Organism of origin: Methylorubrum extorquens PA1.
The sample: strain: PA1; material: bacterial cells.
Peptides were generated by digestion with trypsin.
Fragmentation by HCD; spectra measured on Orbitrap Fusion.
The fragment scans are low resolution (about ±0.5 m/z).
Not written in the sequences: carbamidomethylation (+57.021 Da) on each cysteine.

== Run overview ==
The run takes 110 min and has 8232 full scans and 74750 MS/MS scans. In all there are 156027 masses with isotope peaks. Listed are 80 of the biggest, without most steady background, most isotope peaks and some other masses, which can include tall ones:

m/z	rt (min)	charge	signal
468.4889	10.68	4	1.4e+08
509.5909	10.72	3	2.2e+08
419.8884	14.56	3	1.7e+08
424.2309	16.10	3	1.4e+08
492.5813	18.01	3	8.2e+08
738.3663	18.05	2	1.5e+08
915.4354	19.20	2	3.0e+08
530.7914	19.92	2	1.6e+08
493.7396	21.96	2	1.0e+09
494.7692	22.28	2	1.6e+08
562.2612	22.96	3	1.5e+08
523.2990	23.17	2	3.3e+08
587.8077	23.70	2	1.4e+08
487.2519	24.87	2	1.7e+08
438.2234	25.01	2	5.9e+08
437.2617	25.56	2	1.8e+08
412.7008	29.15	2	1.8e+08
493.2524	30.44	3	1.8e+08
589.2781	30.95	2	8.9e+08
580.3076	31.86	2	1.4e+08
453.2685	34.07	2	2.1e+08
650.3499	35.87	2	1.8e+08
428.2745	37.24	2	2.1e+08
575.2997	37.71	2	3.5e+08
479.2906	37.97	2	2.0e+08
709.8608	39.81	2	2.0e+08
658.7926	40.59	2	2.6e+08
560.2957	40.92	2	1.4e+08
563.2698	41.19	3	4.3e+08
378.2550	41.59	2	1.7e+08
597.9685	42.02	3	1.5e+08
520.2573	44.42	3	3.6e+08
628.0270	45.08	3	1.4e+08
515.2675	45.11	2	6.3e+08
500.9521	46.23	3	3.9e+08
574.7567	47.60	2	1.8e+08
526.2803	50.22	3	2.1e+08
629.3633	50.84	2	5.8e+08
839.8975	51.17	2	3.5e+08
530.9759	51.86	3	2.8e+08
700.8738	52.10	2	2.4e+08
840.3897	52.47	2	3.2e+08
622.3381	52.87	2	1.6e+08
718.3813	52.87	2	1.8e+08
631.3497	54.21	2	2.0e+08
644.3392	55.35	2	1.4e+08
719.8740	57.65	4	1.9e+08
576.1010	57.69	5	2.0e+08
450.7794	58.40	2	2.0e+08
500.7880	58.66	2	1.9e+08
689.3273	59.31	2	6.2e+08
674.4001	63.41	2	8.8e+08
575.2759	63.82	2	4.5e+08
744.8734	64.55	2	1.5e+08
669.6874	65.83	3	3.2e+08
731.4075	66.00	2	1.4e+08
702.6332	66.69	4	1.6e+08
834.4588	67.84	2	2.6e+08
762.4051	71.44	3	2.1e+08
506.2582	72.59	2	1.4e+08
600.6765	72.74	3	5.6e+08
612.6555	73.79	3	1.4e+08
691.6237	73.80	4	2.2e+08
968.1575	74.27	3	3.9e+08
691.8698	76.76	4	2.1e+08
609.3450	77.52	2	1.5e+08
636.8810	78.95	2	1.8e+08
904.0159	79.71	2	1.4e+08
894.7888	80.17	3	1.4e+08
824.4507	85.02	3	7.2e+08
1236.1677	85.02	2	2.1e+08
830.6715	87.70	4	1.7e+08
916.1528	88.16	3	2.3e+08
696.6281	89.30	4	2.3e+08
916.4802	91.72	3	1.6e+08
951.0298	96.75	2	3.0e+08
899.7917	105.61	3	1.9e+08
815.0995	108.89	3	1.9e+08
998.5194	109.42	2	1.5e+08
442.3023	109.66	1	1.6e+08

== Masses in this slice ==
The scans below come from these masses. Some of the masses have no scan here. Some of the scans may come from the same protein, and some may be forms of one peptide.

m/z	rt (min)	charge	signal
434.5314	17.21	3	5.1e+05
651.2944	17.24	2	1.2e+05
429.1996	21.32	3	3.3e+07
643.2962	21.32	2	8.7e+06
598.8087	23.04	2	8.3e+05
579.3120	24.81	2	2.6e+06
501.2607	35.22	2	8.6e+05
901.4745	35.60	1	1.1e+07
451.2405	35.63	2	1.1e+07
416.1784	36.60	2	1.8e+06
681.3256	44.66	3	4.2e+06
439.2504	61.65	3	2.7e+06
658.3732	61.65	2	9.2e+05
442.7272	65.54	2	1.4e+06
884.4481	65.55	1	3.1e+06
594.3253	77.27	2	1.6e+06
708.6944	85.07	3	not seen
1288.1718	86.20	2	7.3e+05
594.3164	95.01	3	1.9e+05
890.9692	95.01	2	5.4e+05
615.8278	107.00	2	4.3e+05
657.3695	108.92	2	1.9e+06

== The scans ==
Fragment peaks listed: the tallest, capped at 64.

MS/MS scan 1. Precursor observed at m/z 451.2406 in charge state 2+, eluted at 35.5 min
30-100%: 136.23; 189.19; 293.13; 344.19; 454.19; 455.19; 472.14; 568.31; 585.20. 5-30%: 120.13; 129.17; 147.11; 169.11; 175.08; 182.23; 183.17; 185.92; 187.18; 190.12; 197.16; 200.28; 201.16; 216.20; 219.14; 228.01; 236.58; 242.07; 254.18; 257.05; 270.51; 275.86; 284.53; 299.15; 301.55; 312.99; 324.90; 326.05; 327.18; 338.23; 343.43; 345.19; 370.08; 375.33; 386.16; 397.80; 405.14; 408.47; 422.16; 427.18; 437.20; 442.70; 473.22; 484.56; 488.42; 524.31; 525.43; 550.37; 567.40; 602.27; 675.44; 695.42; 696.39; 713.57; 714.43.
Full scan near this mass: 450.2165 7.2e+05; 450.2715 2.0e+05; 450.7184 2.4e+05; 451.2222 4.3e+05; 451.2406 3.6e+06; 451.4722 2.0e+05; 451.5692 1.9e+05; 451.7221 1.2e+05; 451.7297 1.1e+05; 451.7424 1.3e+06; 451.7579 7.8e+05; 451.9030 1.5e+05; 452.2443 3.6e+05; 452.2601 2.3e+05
Ions assigned:
y2: 189.19
b2: 216.20
b4: 344.19
b5: 472.14
b6: 585.20
y3-H2O: 299.15
b4-H2O: 326.05
b5-H2O: 454.19
b5-NH3: 455.19
b6-NH3: 568.31
b7-H2O: 695.42
b5 13C: 473.22
Interpretation: QSAGQLQVA
Certainty: very high

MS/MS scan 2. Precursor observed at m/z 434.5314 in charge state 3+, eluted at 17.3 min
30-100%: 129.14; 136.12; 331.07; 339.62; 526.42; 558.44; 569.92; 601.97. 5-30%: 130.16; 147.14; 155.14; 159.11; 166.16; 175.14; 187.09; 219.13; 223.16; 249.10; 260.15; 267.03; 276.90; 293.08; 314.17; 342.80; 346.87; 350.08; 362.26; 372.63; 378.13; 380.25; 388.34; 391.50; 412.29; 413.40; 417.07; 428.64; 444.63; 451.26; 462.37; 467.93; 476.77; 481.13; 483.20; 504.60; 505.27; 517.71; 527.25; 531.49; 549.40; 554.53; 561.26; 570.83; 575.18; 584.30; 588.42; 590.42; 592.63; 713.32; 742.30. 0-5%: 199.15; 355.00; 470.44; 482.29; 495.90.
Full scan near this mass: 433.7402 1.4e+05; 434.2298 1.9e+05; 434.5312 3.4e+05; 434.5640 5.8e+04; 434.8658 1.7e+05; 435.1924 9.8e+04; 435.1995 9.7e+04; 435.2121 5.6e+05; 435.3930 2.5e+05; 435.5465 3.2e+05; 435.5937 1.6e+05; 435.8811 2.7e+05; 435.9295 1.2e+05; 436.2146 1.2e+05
Ions assigned:
y1: 175.14
y2: 331.07
y2^2: 166.16
y6^2: 412.29
y7^2: 476.77
y8^2: 558.44
y9^2: 601.97
b2: 187.09
b3: 350.08
b6^2: 378.13
y7-H2O^2: 467.93
a2: 159.11
immonium Y: 136.12
Interpretation: VSYEM(+15.99)ETDRR
Certainty: very high

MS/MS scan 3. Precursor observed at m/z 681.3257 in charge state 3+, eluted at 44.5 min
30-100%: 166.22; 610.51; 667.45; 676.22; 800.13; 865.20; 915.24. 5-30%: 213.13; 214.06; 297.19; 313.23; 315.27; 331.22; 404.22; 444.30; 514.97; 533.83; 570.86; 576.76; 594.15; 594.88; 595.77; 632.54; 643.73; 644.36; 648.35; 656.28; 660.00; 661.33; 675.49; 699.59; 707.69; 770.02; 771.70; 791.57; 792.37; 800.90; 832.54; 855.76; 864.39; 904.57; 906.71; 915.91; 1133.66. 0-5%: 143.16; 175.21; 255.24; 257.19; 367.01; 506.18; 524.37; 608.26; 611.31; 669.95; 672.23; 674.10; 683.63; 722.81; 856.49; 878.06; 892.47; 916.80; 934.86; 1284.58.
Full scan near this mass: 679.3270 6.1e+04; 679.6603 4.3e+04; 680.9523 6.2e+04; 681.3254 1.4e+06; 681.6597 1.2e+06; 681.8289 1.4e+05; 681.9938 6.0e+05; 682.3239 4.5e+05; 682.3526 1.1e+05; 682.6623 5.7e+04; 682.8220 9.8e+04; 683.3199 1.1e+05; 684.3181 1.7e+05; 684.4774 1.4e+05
Against scan 2, the neutral mass is about 740.38 Da heavier. Recurring here: that scan's y1, y2 and y2^2.
Ions assigned:
y1: 175.21
y2: 331.22
y2^2: 166.22
y5: 676.22
y6^2: 404.22
y9^2: 594.15
y11^2: 707.69
y12^3: 514.97
y13^2: 800.13
y13^3: 533.83
y14^2: 864.39
y14^3: 576.76
y15^2: 915.24
y15^3: 610.51
y16^3: 648.35
b2: 214.06
b4: 444.30
y2-H2O: 313.23
b3-H2O: 297.19
b3 or b6^2: 315.27
Interpretation: (+43.01)-GLTEGQKVSYEMETDRR
Certainty: high

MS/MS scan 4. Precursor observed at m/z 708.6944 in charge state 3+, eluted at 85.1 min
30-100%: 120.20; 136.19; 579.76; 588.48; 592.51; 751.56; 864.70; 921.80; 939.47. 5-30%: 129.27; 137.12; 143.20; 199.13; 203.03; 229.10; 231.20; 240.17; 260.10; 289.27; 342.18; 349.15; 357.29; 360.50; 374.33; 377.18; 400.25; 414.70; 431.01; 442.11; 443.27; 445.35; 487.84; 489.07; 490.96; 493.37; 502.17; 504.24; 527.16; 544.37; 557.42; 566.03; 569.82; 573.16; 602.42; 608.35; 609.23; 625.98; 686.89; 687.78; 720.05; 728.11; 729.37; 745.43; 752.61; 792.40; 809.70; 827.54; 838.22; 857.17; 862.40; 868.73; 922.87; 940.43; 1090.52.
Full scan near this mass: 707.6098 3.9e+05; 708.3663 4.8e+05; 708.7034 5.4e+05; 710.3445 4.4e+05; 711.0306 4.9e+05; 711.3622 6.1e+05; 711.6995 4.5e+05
Ions assigned:
y3: 289.27
y6: 588.48
y7: 751.56
y8: 864.70
y9: 921.80
b2: 231.20
b8: 862.40
b11: 1090.52
b12^2: 602.42
b4-H2O: 357.29
b7-H2O: 745.43
immonium Y: 136.19
y7 13C: 752.61
y9 13C: 922.87
Interpretation: TEGSLCDVGGNIGIYSVLAAK
Certainty: high

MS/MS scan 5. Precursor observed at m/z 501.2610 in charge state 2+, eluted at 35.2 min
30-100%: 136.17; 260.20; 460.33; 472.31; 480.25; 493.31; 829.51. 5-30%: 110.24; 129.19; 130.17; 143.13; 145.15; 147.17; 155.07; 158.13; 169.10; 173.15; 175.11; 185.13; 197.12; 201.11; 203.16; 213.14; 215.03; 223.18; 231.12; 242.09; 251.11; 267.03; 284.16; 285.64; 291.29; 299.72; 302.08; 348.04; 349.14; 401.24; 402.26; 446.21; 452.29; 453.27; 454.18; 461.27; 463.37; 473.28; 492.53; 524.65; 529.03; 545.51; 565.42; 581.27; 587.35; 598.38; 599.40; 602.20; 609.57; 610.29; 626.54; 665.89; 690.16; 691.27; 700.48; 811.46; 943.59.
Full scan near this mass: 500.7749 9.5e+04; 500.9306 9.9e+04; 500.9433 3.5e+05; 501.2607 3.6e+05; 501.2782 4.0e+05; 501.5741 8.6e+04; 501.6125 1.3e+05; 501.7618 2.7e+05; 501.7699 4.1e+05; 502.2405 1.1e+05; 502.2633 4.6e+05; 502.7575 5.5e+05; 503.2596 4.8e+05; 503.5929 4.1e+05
Ions assigned:
y1: 147.17
y2: 260.20
y4: 472.31
y5: 587.35
y6: 700.48
y7: 829.51
b2: 173.15
b3: 302.08
y1-H2O: 129.19
y7-H2O: 811.46
b2-H2O: 155.07
b3-H2O: 284.16
a2: 145.15
precursor-H2O^2: 492.53
y4 13C: 473.28
Interpretation: ATELDPDIK
Certainty: very high

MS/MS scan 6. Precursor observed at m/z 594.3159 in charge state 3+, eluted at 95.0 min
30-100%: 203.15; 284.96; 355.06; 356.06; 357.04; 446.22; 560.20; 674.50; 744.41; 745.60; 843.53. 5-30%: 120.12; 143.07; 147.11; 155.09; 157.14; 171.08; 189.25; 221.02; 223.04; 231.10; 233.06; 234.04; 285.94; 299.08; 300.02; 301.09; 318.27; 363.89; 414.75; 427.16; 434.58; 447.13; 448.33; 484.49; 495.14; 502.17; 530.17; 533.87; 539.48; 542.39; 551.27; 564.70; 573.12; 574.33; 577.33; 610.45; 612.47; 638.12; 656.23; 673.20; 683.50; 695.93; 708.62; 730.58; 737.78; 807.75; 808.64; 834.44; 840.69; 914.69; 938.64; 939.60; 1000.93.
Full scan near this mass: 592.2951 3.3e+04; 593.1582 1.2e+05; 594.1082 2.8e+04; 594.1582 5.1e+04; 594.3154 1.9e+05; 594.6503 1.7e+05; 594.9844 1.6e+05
Ions assigned:
y1: 147.11
y2: 234.04
y4: 446.22
y5: 560.20
y6: 673.20
y7: 744.41
y8: 843.53
b2: 231.10
b8^2: 434.58
b9: 938.64
b5-H2O: 574.33
a2: 203.15
immonium F: 120.12
y4 13C: 447.13
y7 13C: 745.60
Interpretation: VMFITGFAAVALNPDSK
Certainty: very high

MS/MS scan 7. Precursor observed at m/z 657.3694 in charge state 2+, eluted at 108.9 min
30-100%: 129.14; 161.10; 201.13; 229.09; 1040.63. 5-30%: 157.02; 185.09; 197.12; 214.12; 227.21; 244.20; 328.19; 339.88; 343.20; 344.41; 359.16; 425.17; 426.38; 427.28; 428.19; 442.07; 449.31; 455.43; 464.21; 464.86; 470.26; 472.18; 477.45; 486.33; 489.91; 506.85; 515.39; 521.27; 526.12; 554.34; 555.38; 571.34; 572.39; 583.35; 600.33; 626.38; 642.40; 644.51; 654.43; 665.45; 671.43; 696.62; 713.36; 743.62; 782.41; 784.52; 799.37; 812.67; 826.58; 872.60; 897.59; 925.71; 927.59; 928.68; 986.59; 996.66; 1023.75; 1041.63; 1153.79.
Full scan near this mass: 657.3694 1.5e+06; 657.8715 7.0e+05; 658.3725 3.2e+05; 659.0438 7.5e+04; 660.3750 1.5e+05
Ions assigned:
y2: 161.10
y5: 515.39
y6: 644.51
y7: 743.62
y8: 872.60
y9: 986.59
b2: 229.09
b3: 328.19
b4: 442.07
b5: 571.34
b7: 799.37
b8: 927.59
b9: 1040.63
b10: 1153.79
y6-H2O: 626.38
b4-NH3: 425.17
b5-NH3: 554.34
b7-NH3: 782.41
b9-NH3: 1023.75
a2: 201.13
a6: 642.40
b5 13C: 572.39
b8 13C: 928.68
b9 13C: 1041.63
Interpretation: DLVNEVEKLLAA
Certainty: very high

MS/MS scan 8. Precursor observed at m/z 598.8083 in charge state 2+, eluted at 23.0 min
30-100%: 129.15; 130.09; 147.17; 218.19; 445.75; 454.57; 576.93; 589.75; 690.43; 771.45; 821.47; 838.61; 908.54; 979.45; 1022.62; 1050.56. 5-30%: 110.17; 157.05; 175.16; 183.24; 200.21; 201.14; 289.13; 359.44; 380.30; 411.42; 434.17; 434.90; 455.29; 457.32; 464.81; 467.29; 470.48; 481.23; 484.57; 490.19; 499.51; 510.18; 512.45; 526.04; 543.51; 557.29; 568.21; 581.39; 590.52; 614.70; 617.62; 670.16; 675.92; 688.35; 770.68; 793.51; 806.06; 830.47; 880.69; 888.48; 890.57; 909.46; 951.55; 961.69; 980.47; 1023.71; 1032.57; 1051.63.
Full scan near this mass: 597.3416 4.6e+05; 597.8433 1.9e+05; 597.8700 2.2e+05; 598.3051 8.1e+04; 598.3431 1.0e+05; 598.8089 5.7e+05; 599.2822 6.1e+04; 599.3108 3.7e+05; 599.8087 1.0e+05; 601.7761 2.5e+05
Ions assigned: none made
Interpretation: no peptide assigned

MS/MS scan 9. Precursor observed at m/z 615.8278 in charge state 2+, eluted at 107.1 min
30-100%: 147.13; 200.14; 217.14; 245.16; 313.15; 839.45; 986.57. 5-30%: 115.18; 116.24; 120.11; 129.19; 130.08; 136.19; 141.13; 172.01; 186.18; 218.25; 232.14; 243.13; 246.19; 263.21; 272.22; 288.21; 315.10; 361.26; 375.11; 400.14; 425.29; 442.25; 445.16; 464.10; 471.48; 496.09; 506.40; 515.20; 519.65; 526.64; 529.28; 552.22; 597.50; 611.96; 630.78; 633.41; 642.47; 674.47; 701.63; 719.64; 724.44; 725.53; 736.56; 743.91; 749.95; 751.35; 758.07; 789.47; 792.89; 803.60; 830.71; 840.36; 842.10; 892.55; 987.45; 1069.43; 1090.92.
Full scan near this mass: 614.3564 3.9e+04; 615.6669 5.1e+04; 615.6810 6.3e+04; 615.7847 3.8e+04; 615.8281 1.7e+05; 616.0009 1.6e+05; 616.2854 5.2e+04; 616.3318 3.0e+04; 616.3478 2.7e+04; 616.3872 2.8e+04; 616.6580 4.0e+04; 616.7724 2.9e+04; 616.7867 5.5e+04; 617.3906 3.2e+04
Ions assigned:
y2: 272.22
y3: 400.14
y4: 529.28
y5: 642.47
y6: 789.47
b2: 200.14
b3: 313.15
b4: 442.25
a6: 674.47
immonium F: 120.11
Interpretation: (+43.01)-GVLEFLEQRP
Certainty: high

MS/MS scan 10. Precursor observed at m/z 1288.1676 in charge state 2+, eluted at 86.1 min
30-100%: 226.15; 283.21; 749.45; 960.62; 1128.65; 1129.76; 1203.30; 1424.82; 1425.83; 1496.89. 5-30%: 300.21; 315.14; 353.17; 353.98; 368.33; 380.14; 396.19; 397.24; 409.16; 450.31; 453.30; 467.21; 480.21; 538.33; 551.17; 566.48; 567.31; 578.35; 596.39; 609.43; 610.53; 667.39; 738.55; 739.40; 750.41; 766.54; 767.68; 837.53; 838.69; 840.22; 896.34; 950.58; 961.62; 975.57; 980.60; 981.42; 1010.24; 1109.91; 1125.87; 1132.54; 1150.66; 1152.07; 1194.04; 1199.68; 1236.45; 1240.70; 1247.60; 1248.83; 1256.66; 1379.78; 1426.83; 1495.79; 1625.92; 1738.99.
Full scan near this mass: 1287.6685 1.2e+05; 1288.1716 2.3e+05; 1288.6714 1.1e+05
Ions assigned:
y3: 409.16
y4: 480.21
y7: 749.45
y9: 960.62
y11: 1128.65
y12: 1199.68
y13: 1256.66
y15: 1424.82
y16: 1495.79
b4: 396.19
b5: 453.30
b6: 566.48
b8: 766.54
b9: 837.53
b10: 950.58
b12: 1150.66
b13: 1247.60
a4: 368.33
a6: 538.33
a7: 609.43
a8: 738.55
y9 13C: 961.62
y11 13C: 1129.76
Interpretation: GLPQGIAEALEAPAGAPAPNPTAASFR via the M+1 peak
Certainty: moderate

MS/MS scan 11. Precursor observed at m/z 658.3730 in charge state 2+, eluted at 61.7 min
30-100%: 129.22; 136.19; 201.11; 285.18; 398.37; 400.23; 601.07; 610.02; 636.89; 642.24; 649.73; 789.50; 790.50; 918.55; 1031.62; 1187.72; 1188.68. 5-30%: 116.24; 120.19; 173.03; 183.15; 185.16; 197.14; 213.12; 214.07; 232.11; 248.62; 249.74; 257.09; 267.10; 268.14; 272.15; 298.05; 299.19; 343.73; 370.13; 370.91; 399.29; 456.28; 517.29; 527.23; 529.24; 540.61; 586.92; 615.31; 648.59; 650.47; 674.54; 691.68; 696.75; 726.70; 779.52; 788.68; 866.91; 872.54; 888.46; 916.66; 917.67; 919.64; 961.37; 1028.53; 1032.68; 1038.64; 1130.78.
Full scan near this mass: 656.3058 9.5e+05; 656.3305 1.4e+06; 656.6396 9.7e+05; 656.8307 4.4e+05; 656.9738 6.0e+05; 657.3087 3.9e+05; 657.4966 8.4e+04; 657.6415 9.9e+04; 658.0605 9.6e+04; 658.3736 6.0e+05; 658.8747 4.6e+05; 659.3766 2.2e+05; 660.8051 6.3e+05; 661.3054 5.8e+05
Compared with scan 9, the neutral mass is about 85.09 Da heavier. The peaks in common include scan 9's y2, y3, y4, y5 and y6. Moved by the same mass: that scan's b2 to 285.18 (b3 here), b3 to 398.37 (b4 here), b4 to 527.23 (b5 here).
Ions assigned:
y1: 116.24
y2: 272.15
y3: 400.23
y4: 529.24
y5: 642.24
y6: 789.50
y7: 918.55
y8: 1031.62
y9: 1130.78
y10: 1187.72
b3: 285.18
b4: 398.37
b5: 527.23
b6: 674.54
b8: 916.66
b10^2: 601.07
b3-H2O: 267.10
b3-NH3: 268.14
a3: 257.09
precursor-H2O^2: 649.73
immonium F: 120.19
y6 13C: 790.50
b8 13C: 917.67
y7 13C: 919.64
y8 13C: 1032.68
y10 13C: 1188.68
Interpretation: KGVLEFLEQRP
Certainty: very high

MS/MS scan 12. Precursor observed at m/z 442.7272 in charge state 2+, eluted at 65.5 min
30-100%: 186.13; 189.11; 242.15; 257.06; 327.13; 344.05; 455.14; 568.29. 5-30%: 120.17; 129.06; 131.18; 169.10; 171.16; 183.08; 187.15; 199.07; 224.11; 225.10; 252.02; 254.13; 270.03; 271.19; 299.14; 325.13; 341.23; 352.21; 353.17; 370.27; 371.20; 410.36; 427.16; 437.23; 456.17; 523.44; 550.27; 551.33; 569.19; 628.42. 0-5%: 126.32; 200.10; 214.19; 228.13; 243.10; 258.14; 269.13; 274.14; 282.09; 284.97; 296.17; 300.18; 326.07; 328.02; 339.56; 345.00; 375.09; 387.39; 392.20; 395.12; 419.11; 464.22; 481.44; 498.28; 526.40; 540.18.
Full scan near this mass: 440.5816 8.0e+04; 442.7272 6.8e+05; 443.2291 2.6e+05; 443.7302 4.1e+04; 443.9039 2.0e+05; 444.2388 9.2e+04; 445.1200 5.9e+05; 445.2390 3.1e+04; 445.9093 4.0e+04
Compared with scan 1, this peptide measures about 17.03 Da lighter. Recurring here: scan 1's y2. Shifted by that mass: that scan's b2 to 199.07, b4 to 327.13, b5 to 455.14, b6 to 568.29.
Ions assigned:
y2: 189.11
b2: 199.07
b3: 270.03
b4: 327.13
b5: 455.14
b6: 568.29
b3-H2O: 252.02
b5-H2O: 437.23
b6-H2O: 550.27
a3: 242.15
a5: 427.16
y3-H2O or a4: 299.14
b5 13C: 456.17
b6 13C: 569.19
Interpretation: (-17.03)-QSAGQLQVA
Certainty: very high

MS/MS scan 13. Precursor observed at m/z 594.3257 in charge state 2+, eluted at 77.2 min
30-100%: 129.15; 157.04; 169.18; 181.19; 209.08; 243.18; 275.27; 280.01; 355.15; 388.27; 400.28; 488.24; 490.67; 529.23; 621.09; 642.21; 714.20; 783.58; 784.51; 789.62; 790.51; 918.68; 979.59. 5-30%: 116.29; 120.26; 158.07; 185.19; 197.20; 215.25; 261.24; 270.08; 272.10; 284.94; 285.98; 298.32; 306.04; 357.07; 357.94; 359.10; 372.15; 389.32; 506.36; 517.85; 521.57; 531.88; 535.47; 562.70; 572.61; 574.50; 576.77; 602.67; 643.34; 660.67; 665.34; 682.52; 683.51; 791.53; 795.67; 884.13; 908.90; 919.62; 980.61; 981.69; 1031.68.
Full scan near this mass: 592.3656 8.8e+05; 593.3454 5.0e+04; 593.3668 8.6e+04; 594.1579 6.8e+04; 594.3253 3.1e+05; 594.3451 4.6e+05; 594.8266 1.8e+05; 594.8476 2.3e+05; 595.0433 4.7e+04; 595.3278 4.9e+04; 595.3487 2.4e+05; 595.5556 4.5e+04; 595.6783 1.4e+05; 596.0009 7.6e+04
Relative to scan 9, this peptide measures about 43.00 Da lighter. Recurring here: that scan's y2, y3, y4, y5 and y6. Shifted by that mass: scan 9's b2 to 157.04, b3 to 270.08.
Ions assigned:
y1: 116.29
y2: 272.10
y3: 400.28
y4: 529.23
y5: 642.21
y6: 789.62
y7: 918.68
y8: 1031.68
b2: 157.04
b3: 270.08
a2: 129.15
immonium F: 120.26
y7 13C: 919.62
Interpretation: GVLEFLEQRP
Certainty: very high

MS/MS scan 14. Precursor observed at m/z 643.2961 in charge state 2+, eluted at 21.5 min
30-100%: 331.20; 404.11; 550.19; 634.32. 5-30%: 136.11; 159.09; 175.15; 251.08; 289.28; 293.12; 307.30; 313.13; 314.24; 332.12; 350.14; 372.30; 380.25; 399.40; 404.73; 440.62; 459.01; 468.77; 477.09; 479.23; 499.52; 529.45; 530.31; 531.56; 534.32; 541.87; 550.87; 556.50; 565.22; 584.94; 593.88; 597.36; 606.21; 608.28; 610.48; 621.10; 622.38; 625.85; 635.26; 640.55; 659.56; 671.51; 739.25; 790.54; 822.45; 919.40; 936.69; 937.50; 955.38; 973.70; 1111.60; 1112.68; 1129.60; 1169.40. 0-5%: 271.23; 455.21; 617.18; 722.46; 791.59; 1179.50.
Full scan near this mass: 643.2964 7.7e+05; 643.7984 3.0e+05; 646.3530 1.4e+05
Compared with scan 2, the neutral mass is about 15.99 Da lighter. Shared peaks include scan 2's b3, y1 and y2. Moved by the same mass, divided by the ion's charge: scan 2's y6^2 to 404.11, y7^2 to 468.77, y8^2 to 550.19, y9^2 to 593.88.
Ions assigned:
y1: 175.15
y2: 331.20
y6^2: 404.11
y7^2: 468.77
y8^2: 550.19
y9^2: 593.88
b3: 350.14
b4: 479.23
b6: 739.25
b8: 955.38
b9: 1111.60
y2-H2O: 313.13
y7-NH3: 919.40
b7-H2O: 822.45
b8-H2O: 937.50
a2: 159.09
precursor-H2O^2: 634.32
immonium Y: 136.11
b9 13C: 1112.68
Interpretation: VSYEMETDRR
Certainty: very high

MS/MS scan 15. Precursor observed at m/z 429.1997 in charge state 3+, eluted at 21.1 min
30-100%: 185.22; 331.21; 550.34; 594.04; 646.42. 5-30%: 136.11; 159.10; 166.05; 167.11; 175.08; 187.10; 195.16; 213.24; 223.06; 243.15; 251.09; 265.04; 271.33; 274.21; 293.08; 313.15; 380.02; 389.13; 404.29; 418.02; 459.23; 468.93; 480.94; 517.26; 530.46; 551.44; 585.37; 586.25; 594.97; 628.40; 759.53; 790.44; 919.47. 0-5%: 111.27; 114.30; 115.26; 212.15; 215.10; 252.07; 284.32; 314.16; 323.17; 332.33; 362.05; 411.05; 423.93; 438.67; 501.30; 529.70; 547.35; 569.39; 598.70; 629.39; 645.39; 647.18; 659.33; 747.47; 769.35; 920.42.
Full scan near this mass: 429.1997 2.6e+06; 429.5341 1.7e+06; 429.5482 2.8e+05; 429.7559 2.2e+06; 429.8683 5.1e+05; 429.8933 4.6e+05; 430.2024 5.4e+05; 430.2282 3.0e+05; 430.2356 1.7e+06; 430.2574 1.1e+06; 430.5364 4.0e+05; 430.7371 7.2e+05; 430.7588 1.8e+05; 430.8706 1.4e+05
Same neutral mass as scan 14, at another charge and at about the same time. The peaks in common include scan 14's y1, y2, y6^2, y7^2, y8^2 and y9^2.
Ions assigned:
y1: 175.08
y2: 331.21
y4^2: 274.21
y6^2: 404.29
y7^2: 468.93
y8^2: 550.34
y9^2: 594.04
b2: 187.10
y7-NH3: 919.47
a2: 159.10
immonium Y: 136.11
y7-NH3 13C: 920.42
Interpretation: VSYEMETDRR
Certainty: very high

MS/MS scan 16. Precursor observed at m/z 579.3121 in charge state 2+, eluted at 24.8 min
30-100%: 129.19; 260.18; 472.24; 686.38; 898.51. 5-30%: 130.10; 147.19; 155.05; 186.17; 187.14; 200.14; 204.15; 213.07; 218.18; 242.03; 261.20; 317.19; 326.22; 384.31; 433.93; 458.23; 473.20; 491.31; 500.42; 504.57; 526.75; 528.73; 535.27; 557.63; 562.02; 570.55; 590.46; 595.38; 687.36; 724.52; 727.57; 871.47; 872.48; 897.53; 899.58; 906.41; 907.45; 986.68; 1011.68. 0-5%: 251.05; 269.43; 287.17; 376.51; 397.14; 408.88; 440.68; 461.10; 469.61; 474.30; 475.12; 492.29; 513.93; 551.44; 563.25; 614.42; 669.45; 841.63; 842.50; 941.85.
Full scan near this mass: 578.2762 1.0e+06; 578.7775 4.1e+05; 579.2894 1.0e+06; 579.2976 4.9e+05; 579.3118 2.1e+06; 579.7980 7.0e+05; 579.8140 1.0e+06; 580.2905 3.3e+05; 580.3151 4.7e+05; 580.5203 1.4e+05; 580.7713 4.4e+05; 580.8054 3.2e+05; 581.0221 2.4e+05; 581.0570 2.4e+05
Relative to scan 5, the neutral mass is about 156.10 Da heavier. Recurring here: scan 5's y1, y2 and y4. Shifted by that mass: scan 5's b3 to 458.23 (b4 here).
Ions assigned:
y1: 147.19
y2: 260.18
y4: 472.24
b4: 458.23
b6: 686.38
b8: 898.51
b9: 1011.68
b6-NH3: 669.45
a1: 129.19
a2: 200.14
precursor-H2O^2: 570.55
y4 13C: 473.20
b6 13C: 687.36
b8 13C: 899.58
Interpretation: RATELDPDIK
Certainty: high

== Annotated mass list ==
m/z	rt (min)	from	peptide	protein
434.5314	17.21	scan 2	VSYEM(+15.99)ETDRR	cspE
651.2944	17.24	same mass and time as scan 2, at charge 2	VSYEM(+15.99)ETDRR	cspE
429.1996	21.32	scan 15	VSYEMETDRR	cspE
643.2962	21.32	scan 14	VSYEMETDRR	cspE
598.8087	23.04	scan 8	unknown	-
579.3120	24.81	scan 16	RATELDPDIK	Response regulator (A0A1S1P663)
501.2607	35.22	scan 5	ATELDPDIK	Response regulator (A0A1S1P663)
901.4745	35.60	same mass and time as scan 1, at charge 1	QSAGQLQVA	cspE
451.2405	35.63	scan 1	QSAGQLQVA	cspE
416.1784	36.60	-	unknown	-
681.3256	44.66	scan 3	(+43.01)-GLTEGQKVSYEMETDRR	cspE
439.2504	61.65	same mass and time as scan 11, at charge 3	KGVLEFLEQRP	Alpha/beta hydrolase (A0A1S1P105)
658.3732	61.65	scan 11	KGVLEFLEQRP	Alpha/beta hydrolase (A0A1S1P105)
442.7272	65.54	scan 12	(-17.03)-QSAGQLQVA	cspE
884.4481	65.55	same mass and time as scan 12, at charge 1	(-17.03)-QSAGQLQVA	cspE
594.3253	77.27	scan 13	GVLEFLEQRP	Alpha/beta hydrolase (A0A1S1P105)
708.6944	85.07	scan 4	TEGSLCDVGGNIGIYSVLAAK	FkbM family methyltransferase (A0A1S1P0W4)
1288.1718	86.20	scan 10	GLPQGIAEALEAPAGAPAPNPTAASFR via the M+1 peak (uncertain)	Alpha/beta hydrolase (A0A1S1P105), if the peptide is right
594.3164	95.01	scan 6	VMFITGFAAVALNPDSK	Response regulator (A0A1S1P663)
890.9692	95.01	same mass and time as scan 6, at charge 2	VMFITGFAAVALNPDSK	Response regulator (A0A1S1P663)
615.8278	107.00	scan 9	(+43.01)-GVLEFLEQRP	Alpha/beta hydrolase (A0A1S1P105)
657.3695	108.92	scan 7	DLVNEVEKLLAA	Response regulator (A0A1S1P663)

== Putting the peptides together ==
- Scans 1, 2, 3, 12, 14 and 15: 3 peptides of Cold-shock protein (cspE, A0A1S1P5F5, Methylorubrum extorquens). These scans cover residues 41-57 and 61-69 of its 69 residues.
- Scans 5, 6, 7 and 16: 4 peptides of Response regulator (BK022_11570, A0A1S1P663, Methylorubrum extorquens). These scans cover residues 65-91 and 107-118 of its 118 residues.
- Scans 9, 11 and 13: 2 peptides of Alpha/beta hydrolase (BK022_10695, A0A1S1P105, Methylorubrum extorquens). These scans cover residues 248-258 of its 258 residues. Scan 10 may belong here too.